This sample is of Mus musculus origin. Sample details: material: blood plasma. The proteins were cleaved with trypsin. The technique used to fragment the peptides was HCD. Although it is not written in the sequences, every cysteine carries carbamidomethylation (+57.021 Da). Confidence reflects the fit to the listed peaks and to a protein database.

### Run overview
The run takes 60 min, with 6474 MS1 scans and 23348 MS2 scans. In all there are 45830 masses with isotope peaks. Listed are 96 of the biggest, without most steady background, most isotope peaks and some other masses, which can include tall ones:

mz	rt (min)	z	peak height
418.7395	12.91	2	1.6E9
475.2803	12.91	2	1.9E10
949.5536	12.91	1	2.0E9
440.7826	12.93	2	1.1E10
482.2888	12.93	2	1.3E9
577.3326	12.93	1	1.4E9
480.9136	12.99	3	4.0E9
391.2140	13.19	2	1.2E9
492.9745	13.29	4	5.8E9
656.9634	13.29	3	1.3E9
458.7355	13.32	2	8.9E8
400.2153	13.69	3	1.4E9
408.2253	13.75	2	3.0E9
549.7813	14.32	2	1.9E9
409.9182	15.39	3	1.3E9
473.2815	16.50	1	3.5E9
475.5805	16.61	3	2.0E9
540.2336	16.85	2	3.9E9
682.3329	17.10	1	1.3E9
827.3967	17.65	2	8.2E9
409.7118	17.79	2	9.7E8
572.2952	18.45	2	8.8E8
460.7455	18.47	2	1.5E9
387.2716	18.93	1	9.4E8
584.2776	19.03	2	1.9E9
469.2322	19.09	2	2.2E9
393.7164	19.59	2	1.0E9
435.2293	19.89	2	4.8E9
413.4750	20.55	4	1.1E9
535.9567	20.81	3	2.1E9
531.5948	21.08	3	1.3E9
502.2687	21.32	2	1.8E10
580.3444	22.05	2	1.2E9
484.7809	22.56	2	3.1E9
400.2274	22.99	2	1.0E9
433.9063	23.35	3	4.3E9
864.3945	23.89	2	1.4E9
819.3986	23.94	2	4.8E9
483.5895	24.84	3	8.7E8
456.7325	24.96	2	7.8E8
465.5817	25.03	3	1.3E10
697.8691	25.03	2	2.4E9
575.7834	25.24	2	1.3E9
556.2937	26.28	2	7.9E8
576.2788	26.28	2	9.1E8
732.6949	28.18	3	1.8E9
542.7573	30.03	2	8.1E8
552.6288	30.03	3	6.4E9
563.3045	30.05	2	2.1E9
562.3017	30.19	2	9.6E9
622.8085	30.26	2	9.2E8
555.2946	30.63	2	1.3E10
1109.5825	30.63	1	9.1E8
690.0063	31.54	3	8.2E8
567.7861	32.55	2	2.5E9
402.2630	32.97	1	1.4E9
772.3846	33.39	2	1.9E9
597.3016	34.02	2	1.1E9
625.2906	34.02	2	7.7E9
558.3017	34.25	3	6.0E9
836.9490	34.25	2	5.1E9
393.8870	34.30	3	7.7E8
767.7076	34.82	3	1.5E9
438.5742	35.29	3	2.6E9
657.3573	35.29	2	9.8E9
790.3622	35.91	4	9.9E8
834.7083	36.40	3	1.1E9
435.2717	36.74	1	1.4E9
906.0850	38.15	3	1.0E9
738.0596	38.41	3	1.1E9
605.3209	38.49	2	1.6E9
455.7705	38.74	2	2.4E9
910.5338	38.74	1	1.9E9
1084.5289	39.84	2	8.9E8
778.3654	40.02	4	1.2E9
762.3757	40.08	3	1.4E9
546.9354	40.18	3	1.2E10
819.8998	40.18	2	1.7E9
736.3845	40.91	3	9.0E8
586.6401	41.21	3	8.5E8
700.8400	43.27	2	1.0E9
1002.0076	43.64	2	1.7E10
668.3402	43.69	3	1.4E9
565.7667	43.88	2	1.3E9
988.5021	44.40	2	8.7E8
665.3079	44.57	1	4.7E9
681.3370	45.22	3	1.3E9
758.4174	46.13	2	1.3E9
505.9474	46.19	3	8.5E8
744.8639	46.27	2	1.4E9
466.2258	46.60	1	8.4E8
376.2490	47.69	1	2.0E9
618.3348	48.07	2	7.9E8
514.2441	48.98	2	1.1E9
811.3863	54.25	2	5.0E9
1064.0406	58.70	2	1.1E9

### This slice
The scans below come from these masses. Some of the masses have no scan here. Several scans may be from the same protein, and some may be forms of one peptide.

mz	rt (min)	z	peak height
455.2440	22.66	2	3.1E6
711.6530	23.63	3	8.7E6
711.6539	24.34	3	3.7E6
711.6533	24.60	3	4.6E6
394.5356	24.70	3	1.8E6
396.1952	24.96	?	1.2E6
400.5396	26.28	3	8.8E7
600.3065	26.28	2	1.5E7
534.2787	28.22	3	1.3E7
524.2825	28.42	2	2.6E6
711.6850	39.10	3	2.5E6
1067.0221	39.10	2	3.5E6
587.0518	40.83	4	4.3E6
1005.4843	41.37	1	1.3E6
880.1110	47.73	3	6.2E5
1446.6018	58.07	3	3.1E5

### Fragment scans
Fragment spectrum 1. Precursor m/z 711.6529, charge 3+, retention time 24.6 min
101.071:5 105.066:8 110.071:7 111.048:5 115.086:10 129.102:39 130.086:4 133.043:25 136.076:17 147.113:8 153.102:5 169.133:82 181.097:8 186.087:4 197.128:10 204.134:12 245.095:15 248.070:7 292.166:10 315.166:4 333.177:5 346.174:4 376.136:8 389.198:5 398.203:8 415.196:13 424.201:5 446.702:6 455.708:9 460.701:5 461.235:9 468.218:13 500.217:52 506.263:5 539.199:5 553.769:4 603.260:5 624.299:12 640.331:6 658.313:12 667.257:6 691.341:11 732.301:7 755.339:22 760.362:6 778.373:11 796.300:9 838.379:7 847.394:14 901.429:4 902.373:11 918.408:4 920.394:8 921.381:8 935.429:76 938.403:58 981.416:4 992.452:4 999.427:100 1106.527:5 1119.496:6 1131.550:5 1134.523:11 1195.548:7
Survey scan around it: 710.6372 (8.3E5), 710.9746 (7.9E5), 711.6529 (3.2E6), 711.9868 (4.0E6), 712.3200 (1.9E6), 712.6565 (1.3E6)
Top hit: YKVDGQSCPVPM(ox)MYQEGK
Match probability: 0.90
Runners-up: YKVDGQSCPVPMM(ox)YQEGK, 0.05
The fragments leave the site open.
Protein: Antithrombin-III (Serpinc1, P32261)
Ions assigned (first sequence):
m/z 999.427: y8
m/z 169.133: internal PV-CO
m/z 935.429: y8-CH4SO
m/z 938.403: b8
m/z 500.217: y8^2
m/z 129.102: y1-H2O
m/z 133.043: imm(C(cam))
m/z 755.339: y6
m/z 136.076: imm(Y)
m/z 245.095: internal PM(ox)
m/z 468.218: y8-CH4SO^2
m/z 204.134: y2
m/z 624.299: y5
m/z 778.373: b7
m/z 902.373: y7
m/z 1134.523: b10
m/z 691.341: b6
m/z 292.166: b2
m/z 197.128: internal PV
m/z 796.300: internal PM(ox)MYQE
m/z 461.235: y4
m/z 376.136: internal PM(ox)M
m/z 920.394: b8-H2O
m/z 147.113: y1
m/z 838.379: y7-CH4SO
m/z 248.070: internal SC
m/z 1195.548: y10
m/z 760.362: b7-H2O
m/z 667.257: internal PM(ox)MYQ
m/z 101.071: imm(Q)
m/z 539.199: internal PM(ox)MY
m/z 333.177: y3
m/z 506.263: b4
m/z 1131.550: y10-CH4SO
m/z 1106.527: a10
m/z 460.701: b8-H2O^2
m/z 315.166: y3-H2O
m/z 346.174: b6^2
m/z 981.416: y8-H2O
m/z 130.086: y1-NH3
m/z 186.087: internal GQ

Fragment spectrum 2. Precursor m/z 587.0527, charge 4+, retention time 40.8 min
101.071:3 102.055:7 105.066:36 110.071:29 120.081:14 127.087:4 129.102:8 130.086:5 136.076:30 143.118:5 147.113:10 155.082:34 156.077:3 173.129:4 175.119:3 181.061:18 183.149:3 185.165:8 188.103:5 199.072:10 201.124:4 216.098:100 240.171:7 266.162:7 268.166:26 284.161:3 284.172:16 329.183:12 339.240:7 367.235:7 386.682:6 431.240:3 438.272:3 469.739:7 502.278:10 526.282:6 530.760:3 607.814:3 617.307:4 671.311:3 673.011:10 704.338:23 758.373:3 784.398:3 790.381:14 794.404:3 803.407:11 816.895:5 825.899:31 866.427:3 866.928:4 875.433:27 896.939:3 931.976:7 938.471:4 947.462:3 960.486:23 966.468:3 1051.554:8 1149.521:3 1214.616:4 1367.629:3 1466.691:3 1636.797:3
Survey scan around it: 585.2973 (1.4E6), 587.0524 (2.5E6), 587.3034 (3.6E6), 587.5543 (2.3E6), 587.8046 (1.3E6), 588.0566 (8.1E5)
Top hit: SQLPGIVAGGRDDLYVSDAFHK
Match probability: 0.99
Runners-up: none found
Protein: Antithrombin-III (Serpinc1, P32261)
Ions assigned:
m/z 216.098: b2
m/z 155.082: internal PG
m/z 825.899: y15^2
m/z 136.076: imm(Y)
m/z 110.071: imm(H)
m/z 875.433: y16^2
m/z 268.166: internal LPG
m/z 704.338: y6
m/z 960.486: y18^2
m/z 284.172: y2
m/z 790.381: y14^2
m/z 120.081: imm(F)
m/z 329.183: b3
m/z 803.407: y7
m/z 199.072: b2-NH3
m/z 502.278: y4
m/z 673.011: y19^3
m/z 147.113: y1
m/z 129.102: y1-H2O
m/z 367.235: internal PGIV
m/z 266.162: y2-H2O
m/z 931.976: y17^2
m/z 130.086: y1-NH3
m/z 816.895: y15-H2O^2
m/z 188.103: a2
m/z 617.307: y5
m/z 866.928: y16-H2O^2 M+1
m/z 127.087: internal PG-CO
m/z 431.240: y3
m/z 966.468: y8
m/z 438.272: internal PGIVA
m/z 866.427: y16-H2O^2
m/z 101.071: imm(Q)

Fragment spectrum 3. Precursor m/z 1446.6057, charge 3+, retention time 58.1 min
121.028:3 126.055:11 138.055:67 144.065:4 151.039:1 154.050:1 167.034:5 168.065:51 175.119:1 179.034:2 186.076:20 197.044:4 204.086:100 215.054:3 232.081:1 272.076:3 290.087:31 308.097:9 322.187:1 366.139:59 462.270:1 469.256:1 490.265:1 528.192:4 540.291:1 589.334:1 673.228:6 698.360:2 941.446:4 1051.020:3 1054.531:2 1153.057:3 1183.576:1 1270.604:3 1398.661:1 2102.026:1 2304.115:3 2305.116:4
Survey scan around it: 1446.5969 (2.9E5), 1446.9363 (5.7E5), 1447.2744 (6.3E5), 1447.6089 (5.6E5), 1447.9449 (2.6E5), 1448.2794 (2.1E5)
Top hit: VYGGIVN(HexNAc4Hex5NeuGc2)QSEINEGTAFFR
Match probability: 0.90
Runners-up: none found
Protein: Coagulation factor XI (F11, Q91Y47)
Ions assigned:
m/z 204.086: HexNAc
m/z 138.055: HexNAc fragment
m/z 366.139: HexHexNAc
m/z 168.065: HexNAc-2H2O
m/z 290.087: NeuGc-H2O
m/z 186.076: HexNAc-H2O
m/z 308.097: NeuGc
m/z 2305.116: Y1 M+1
m/z 144.065: HexNAc fragment
m/z 528.192: Hex2HexNAc
m/z 941.446: y8
m/z 1051.020: Y0^2
m/z 1270.604: y11
m/z 2304.115: Y1
m/z 698.360: y6
m/z 1054.531: y9
m/z 469.256: y3
m/z 462.270: a5
m/z 540.291: y4
m/z 1183.576: y10
m/z 175.119: y1
m/z 490.265: b5
m/z 322.187: y2
m/z 589.334: b6
m/z 1398.661: y12

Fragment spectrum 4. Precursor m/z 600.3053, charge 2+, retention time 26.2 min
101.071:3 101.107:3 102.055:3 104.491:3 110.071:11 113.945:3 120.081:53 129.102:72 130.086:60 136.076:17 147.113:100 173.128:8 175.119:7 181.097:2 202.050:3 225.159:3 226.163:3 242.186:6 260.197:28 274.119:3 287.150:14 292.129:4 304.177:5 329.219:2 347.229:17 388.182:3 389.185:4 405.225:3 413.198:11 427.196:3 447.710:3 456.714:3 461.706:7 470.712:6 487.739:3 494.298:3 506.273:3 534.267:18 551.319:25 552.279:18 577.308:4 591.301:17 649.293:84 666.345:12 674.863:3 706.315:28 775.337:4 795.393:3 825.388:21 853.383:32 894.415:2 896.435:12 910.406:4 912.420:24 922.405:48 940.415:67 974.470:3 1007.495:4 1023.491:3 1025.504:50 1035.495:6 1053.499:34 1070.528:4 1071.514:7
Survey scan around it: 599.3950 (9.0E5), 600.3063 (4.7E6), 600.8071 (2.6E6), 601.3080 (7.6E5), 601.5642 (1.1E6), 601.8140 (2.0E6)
Top hit: FRTEDGFSLK
Match probability: 0.99
Runners-up: none found
Protein: Antithrombin-III (Serpinc1, P32261)
Ions assigned:
m/z 147.113: y1
m/z 649.293: b5
m/z 129.102: y1-H2O
m/z 940.415: b8
m/z 130.086: y1-NH3
m/z 120.081: imm(F)
m/z 1025.504: a9
m/z 922.405: b8-H2O
m/z 1053.499: b9
m/z 853.383: b7
m/z 260.197: y2
m/z 706.315: b6
m/z 551.319: y5
m/z 912.420: a8
m/z 825.388: a7
m/z 534.267: b4
m/z 347.229: y3
m/z 591.301: precursor-H2O^2
m/z 287.150: b2-NH3
m/z 896.435: y8
m/z 666.345: y6
m/z 461.706: b8-H2O^2
m/z 242.186: y2-H2O
m/z 470.712: b8^2
m/z 1035.495: b9-H2O
m/z 304.177: b2
m/z 292.129: internal GFS
m/z 102.055: imm(E)
m/z 506.273: a4
m/z 101.107: imm(K)
m/z 795.393: y7
m/z 405.225: b3
m/z 427.196: b7^2
m/z 274.119: internal GFS-H2O
m/z 494.298: y4
m/z 329.219: y3-H2O

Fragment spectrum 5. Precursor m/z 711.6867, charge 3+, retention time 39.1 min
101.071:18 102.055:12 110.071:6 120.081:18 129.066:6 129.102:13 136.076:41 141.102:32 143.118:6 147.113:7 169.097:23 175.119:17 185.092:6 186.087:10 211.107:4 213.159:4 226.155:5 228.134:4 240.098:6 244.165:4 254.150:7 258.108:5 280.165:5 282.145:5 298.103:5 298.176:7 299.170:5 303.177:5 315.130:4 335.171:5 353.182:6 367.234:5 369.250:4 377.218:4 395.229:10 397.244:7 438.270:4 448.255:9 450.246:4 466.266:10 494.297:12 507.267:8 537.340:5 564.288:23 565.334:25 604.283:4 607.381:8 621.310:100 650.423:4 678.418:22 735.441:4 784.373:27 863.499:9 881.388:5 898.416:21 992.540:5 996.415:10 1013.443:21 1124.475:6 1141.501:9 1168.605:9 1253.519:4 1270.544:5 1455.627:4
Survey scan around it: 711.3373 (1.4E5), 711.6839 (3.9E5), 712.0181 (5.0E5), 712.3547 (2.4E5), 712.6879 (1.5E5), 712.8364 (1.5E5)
Top hit: APPSIVLGQEQDNYGGGFQR
Match probability: 0.99
Runners-up: none found
Protein: Serum amyloid P-component (Apcs, P12246)
Ions assigned:
m/z 621.310: y6
m/z 136.076: imm(Y)
m/z 141.102: a2
m/z 784.373: y7
m/z 565.334: b6
m/z 169.097: b2
m/z 564.288: y5
m/z 678.418: b7
m/z 898.416: y8
m/z 1013.443: y9
m/z 120.081: imm(F)
m/z 101.071: imm(Q)
m/z 175.119: y1
m/z 494.297: internal PPSIV
m/z 102.055: imm(E)
m/z 186.087: internal GQ
m/z 395.229: internal PPSI
m/z 996.415: y9-NH3
m/z 466.266: b5
m/z 1141.501: y10
m/z 448.255: b5-H2O
m/z 863.499: b9
m/z 507.267: y4
m/z 607.381: internal PPSIVL
m/z 298.176: internal PSI
m/z 397.244: internal PSIV
m/z 1124.475: y10-NH3
m/z 240.098: internal QE-H2O
m/z 185.092: internal PS
m/z 353.182: b4
m/z 992.540: b10
m/z 1270.544: y11
m/z 537.340: a6
m/z 299.170: internal LGQ
m/z 258.108: internal QE
m/z 280.165: internal PSI-H2O
m/z 881.388: y8-NH3
m/z 282.145: internal PPS
m/z 303.177: y2
m/z 335.171: b4-H2O
m/z 450.246: y3
m/z 315.130: internal GQE
m/z 1253.519: y11-NH3
m/z 1455.627: y13
m/z 213.159: internal IV
m/z 438.270: a5
m/z 650.423: a7
m/z 735.441: b8
m/z 604.283: y6-NH3

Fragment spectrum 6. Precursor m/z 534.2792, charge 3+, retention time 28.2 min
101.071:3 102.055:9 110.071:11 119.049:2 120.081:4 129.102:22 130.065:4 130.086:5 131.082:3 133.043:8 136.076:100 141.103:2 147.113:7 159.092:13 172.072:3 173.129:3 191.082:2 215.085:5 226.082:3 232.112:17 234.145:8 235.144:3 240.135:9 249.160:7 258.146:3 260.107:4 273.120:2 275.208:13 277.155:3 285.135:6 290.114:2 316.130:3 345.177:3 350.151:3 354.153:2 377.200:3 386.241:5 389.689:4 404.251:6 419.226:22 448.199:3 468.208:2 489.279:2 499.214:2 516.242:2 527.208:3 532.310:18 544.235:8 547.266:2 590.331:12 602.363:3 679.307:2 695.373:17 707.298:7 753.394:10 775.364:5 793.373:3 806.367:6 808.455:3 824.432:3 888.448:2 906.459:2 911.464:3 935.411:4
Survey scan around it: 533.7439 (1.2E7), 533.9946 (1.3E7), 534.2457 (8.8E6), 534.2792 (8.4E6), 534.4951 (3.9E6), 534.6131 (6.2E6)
Top hit: EKVGEYSLYIGQSK
Match probability: 0.99
Runners-up: none found
Protein: Serum amyloid P-component (Apcs, P12246)
Ions assigned:
m/z 136.076: imm(Y)
m/z 419.226: y4
m/z 129.102: y1-H2O
m/z 532.310: y5
m/z 695.373: y6
m/z 102.055: a1
m/z 240.135: b2-H2O
m/z 234.145: y2
m/z 147.113: y1
m/z 249.160: internal LY-CO
m/z 775.364: b7-H2O
m/z 130.086: y1-NH3
m/z 808.455: y7
m/z 277.155: internal LY
m/z 793.373: b7
m/z 258.146: b2
m/z 345.177: y3-NH3
m/z 101.071: imm(Q)
m/z 906.459: b8
m/z 888.448: b8-H2O
m/z 273.120: internal GQS

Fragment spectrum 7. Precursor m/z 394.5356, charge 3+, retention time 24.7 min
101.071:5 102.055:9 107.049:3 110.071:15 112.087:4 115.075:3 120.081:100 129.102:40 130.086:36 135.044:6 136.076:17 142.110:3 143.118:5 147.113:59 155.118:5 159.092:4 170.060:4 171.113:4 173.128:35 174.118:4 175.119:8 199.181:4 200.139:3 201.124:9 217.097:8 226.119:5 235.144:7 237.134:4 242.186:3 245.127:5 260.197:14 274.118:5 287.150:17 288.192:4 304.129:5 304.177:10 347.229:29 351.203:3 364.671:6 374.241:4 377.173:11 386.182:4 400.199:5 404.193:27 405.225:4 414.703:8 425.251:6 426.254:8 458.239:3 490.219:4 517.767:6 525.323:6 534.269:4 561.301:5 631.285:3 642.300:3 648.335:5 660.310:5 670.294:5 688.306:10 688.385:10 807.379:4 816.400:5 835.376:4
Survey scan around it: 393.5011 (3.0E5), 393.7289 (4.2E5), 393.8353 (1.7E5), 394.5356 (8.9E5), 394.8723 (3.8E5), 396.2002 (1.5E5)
Against scan 4, the neutral mass is about 18.01 Da lighter. Shared peaks include scan 4's b2, b3, b4, y1, y2 and y3. Shifted by that mass: that scan's b5 to 631.285, b6 to 688.306, b7 to 835.376, y6 to 648.335.
Top hit: FRTED(-h2o)GFSLK
Match probability: 0.90
Runners-up: none found
Protein: Antithrombin-III (Serpinc1, P32261)
Ions assigned:
m/z 120.081: imm(F)
m/z 147.113: y1
m/z 129.102: y1-H2O
m/z 130.086: y1-NH3
m/z 173.128: internal SL-CO
m/z 347.229: y3
m/z 287.150: b2-NH3
m/z 260.197: y2
m/z 304.177: b2
m/z 688.306: b6
m/z 102.055: imm(E)
m/z 201.124: internal SL
m/z 517.767: y9^2
m/z 660.310: a6
m/z 670.294: b6-H2O
m/z 648.335: y6
m/z 807.379: a7
m/z 534.269: b4
m/z 405.225: b3
m/z 835.376: b7
m/z 174.118: y3^2
m/z 112.087: imm(R-NH3)
m/z 631.285: b5
m/z 242.186: y2-H2O

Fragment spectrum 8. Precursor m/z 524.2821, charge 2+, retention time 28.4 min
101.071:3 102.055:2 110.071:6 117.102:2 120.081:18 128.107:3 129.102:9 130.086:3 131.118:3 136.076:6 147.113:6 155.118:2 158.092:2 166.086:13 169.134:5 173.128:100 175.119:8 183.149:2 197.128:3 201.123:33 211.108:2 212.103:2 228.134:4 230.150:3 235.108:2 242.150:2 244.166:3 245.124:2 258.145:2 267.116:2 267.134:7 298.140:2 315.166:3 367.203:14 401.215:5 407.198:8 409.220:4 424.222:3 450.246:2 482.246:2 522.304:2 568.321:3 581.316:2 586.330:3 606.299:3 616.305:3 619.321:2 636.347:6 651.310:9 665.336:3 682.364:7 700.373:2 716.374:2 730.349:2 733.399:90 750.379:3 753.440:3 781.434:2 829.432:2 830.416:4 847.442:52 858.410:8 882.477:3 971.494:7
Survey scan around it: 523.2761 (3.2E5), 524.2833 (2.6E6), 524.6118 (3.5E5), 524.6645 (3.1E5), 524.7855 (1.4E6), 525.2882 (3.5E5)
Top hit: SLNPNRVTF
Match probability: 0.99
Runners-up: none found
Protein: Antithrombin-III (Serpinc1, P32261)
Ions assigned:
m/z 173.128: a2
m/z 733.399: y6
m/z 847.442: y7
m/z 201.123: b2
m/z 120.081: imm(F)
m/z 367.203: y6^2
m/z 166.086: y1
m/z 682.364: b6
m/z 267.134: y2
m/z 636.347: y5
m/z 228.134: internal LN
m/z 830.416: y7-NH3
m/z 424.222: y7^2
m/z 568.321: internal PNRVT
m/z 665.336: b6-NH3
m/z 315.166: b3
m/z 753.440: a7
m/z 882.477: b8
m/z 781.434: b7
m/z 716.374: y6-NH3
m/z 482.246: internal NPNR
m/z 619.321: y5-NH3
m/z 522.304: y4
m/z 212.103: internal NP
m/z 298.140: b3-NH3
m/z 829.432: y7-H2O

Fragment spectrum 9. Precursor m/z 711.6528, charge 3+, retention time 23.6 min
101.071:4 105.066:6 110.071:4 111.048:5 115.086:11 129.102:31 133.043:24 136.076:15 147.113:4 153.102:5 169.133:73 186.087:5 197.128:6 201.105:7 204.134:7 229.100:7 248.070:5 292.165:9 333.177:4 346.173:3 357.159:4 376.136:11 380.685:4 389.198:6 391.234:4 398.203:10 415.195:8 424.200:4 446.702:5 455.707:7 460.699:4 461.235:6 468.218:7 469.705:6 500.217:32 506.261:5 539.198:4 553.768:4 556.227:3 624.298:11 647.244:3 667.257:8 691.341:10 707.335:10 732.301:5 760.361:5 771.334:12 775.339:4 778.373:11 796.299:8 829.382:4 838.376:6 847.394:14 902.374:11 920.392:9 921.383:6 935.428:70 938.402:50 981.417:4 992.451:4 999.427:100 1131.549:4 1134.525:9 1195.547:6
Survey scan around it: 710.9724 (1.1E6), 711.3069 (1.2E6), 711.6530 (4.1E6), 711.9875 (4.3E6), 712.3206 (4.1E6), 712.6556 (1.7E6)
Same precursor as scan 1. A modification may sit on another residue here, which would move the fragments between the two sites. Shared peaks include scan 1's y2, y3, y4, y5, y7, y8, y8^2 and y10.
Top hit: YKVDGQSCPVPMM(ox)YQEGK
Match probability: 0.98
Runners-up: none found
Protein: Antithrombin-III (Serpinc1, P32261)
Ions assigned:
m/z 999.427: y8
m/z 169.133: internal PV-CO
m/z 935.428: y8-CH4SO
m/z 938.402: b8
m/z 500.217: y8^2
m/z 129.102: y1-H2O
m/z 133.043: imm(C(cam))
m/z 136.076: imm(Y)
m/z 771.334: y6
m/z 624.298: y5
m/z 376.136: internal PMM(ox)
m/z 778.373: b7
m/z 902.374: y7
m/z 707.335: y6-CH4SO
m/z 691.341: b6
m/z 920.392: b8-H2O
m/z 292.165: b2
m/z 1134.525: b10
m/z 796.299: internal PMM(ox)YQE
m/z 667.257: internal PMM(ox)YQ
m/z 204.134: y2
m/z 201.105: internal PM-CO
m/z 229.100: internal PM
m/z 468.218: y8-CH4SO^2
m/z 197.128: internal PV
m/z 469.705: b8^2
m/z 461.235: y4
m/z 838.376: y7-CH4SO
m/z 1195.547: y10
m/z 506.261: b4
m/z 248.070: internal SC
m/z 186.087: internal GQ
m/z 760.361: b7-H2O
m/z 333.177: y3
m/z 101.071: imm(Q)
m/z 380.685: b7-H2O^2
m/z 539.198: internal PMM(ox)Y
m/z 1131.549: y10-CH4SO
m/z 391.234: b3
m/z 357.159: internal CPV
m/z 460.699: b8-H2O^2
m/z 147.113: y1
m/z 981.417: y8-H2O
m/z 346.173: b6^2

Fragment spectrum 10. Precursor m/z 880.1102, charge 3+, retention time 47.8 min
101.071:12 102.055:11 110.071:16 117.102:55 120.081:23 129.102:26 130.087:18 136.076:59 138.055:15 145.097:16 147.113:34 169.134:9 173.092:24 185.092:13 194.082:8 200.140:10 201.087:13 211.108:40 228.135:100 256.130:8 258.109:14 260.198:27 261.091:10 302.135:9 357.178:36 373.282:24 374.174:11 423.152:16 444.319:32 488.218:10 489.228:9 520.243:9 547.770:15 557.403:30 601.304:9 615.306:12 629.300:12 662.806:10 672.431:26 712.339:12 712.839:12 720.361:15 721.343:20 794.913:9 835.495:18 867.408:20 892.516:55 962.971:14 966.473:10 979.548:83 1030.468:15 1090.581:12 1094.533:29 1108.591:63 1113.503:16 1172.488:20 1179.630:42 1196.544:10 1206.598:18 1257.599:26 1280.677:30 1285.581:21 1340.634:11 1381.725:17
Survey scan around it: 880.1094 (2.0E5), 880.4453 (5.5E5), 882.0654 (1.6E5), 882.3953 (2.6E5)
Top hit: VQEMIIHDQYTTAESGYDIALLK
Match probability: 0.99
Runners-up: none found
Protein: Coagulation factor XI (F11, Q91Y47)
Ions assigned:
m/z 228.135: b2
m/z 979.548: y9
m/z 1108.591: y10
m/z 136.076: imm(Y)
m/z 892.516: y8
m/z 1179.630: y11
m/z 211.108: b2-NH3
m/z 357.178: b3
m/z 147.113: y1
m/z 444.319: y4
m/z 557.403: y5
m/z 1280.677: y12
m/z 1094.533: b9
m/z 260.198: y2
m/z 672.431: y6
m/z 129.102: y1-H2O
m/z 1257.599: b10
m/z 173.092: internal TA
m/z 373.282: y3
m/z 721.343: b12-H2O^2
m/z 835.495: y7
m/z 130.087: y1-NH3
m/z 1381.725: y13
m/z 145.097: internal TA-CO
m/z 110.071: imm(H)
m/z 423.152: internal SGYD
m/z 547.770: b9^2
m/z 258.109: internal QE
m/z 962.971: y17^2
m/z 201.087: internal AE
m/z 101.071: imm(Q)
m/z 629.300: b10^2
m/z 1090.581: y10-H2O
m/z 102.055: imm(E)
m/z 1340.634: b11-H2O
m/z 374.174: internal EMI
m/z 488.218: b4
m/z 200.140: a2
m/z 966.473: b8
m/z 261.091: internal EM
m/z 302.135: internal TAE
m/z 601.304: b5

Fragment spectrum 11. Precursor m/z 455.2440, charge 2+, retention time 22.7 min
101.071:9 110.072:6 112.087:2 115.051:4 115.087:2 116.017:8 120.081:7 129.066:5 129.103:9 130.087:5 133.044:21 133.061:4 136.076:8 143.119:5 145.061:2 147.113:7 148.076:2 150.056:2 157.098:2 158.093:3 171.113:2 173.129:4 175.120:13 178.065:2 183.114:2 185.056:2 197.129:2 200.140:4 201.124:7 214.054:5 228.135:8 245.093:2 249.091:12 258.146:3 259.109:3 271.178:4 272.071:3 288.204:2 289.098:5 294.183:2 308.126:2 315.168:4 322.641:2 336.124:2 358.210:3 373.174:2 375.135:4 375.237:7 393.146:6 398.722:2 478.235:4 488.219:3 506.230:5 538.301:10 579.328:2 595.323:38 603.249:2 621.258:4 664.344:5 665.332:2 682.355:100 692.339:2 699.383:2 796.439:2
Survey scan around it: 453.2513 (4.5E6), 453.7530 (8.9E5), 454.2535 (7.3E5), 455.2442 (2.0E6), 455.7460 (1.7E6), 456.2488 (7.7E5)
Top hit: GGISGYSLR
Match probability: 0.99
Runners-up: none found
Protein: Coagulation factor XI (F11, Q91Y47)
Ions assigned:
m/z 682.355: y6
m/z 595.323: y5
m/z 175.120: y1
m/z 538.301: y4
m/z 228.135: b3
m/z 136.076: imm(Y)
m/z 201.124: internal IS
m/z 375.237: y3
m/z 143.119: internal GI-CO
m/z 664.344: y6-H2O
m/z 315.168: b4
m/z 173.129: internal IS-CO
m/z 200.140: a3
m/z 271.178: y2-NH3
m/z 115.051: b2
m/z 358.210: y3-NH3
m/z 258.146: internal GIS
m/z 158.093: y1-NH3
m/z 665.332: y6-NH3
m/z 171.113: internal GI
m/z 112.087: imm(R-NH3)
m/z 183.114: internal IS-H2O
m/z 288.204: y2
m/z 308.126: internal SGY
m/z 145.061: internal SG

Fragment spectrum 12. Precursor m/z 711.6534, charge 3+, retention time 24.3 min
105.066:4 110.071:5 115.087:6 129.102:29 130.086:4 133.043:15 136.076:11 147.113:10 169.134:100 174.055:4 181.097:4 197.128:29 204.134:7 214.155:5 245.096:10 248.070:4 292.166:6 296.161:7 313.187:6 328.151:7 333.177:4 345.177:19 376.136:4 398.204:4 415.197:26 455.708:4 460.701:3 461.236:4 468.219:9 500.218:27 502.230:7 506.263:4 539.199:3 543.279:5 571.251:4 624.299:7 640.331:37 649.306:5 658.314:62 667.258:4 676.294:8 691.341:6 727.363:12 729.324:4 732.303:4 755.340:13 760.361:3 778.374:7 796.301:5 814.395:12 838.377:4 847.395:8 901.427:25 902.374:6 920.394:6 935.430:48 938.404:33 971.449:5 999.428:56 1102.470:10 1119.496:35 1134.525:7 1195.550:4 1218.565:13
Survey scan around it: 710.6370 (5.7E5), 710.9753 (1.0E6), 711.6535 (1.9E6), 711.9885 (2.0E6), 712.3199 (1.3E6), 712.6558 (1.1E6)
The same precursor as scan 1 and at about the same time. Recurring here: scan 1's y3, y4, y5, y6, y7, y8, y8^2 and y10.
Top hit: YKVDGQSCPVPM(ox)MYQEGK
Match probability: 0.90
Runners-up: YKVDGQSCPVPMM(ox)YQEGK, 0.05
The fragments leave the site open.
Protein: Antithrombin-III (Serpinc1, P32261)
Ions assigned (first sequence):
m/z 999.428: y8
m/z 935.430: y8-CH4SO
m/z 938.404: b8
m/z 129.102: y1-H2O
m/z 500.218: y8^2
m/z 133.043: imm(C(cam))
m/z 755.340: y6
m/z 136.076: imm(Y)
m/z 147.113: y1
m/z 468.219: y8-CH4SO^2
m/z 624.299: y5
m/z 204.134: y2
m/z 1134.525: b10
m/z 778.374: b7
m/z 920.394: b8-H2O
m/z 902.374: y7
m/z 292.166: b2
m/z 691.341: b6
m/z 796.301: internal PM(ox)MYQE
m/z 376.136: internal PM(ox)M
m/z 461.236: y4
m/z 838.377: y7-CH4SO
m/z 130.086: y1-NH3
m/z 506.263: b4
m/z 667.258: internal PM(ox)MYQ
m/z 1195.550: y10
m/z 333.177: y3
m/z 760.361: b7-H2O
m/z 460.701: b8-H2O^2
m/z 539.199: internal PM(ox)MY

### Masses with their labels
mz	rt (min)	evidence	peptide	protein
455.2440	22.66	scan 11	GGISGYSLR	F11
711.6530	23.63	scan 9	YKVDGQSCPVPMM(ox)YQEGK	Serpinc1
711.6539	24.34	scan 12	YKVDGQSCPVPM(ox)MYQEGK (site uncertain)	Serpinc1
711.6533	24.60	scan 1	YKVDGQSCPVPM(ox)MYQEGK (site uncertain)	Serpinc1
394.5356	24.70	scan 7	FRTED(-h2o)GFSLK	Serpinc1
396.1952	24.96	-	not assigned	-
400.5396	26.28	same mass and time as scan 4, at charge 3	FRTEDGFSLK	Serpinc1
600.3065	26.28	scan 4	FRTEDGFSLK	Serpinc1
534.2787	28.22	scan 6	EKVGEYSLYIGQSK	Apcs
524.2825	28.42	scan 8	SLNPNRVTF	Serpinc1
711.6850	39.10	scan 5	APPSIVLGQEQDNYGGGFQR	Apcs
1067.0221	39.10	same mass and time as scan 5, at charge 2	APPSIVLGQEQDNYGGGFQR	Apcs
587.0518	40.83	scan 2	SQLPGIVAGGRDDLYVSDAFHK	Serpinc1
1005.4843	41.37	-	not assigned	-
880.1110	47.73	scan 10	VQEMIIHDQYTTAESGYDIALLK	F11
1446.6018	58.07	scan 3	VYGGIVN(HexNAc4Hex5NeuGc2)QSEINEGTAFFR	F11

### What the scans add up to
- Scans 1, 2, 4, 7, 8, 9 and 12: 4 peptides of Antithrombin-III (Serpinc1, P32261). These scans cover residues 273-290, 356-365, 382-403 and 427-435 of its 465 residues.
- Scans 3, 10 and 11: 3 peptides of Coagulation factor XI (F11, Q91Y47). These scans cover residues 366-374 and 443-484 of its 624 residues.
- Scans 5 and 6: 2 peptides of Serum amyloid P-component (Apcs, P12246). These scans cover residues 86-99 and 147-166 of its 224 residues.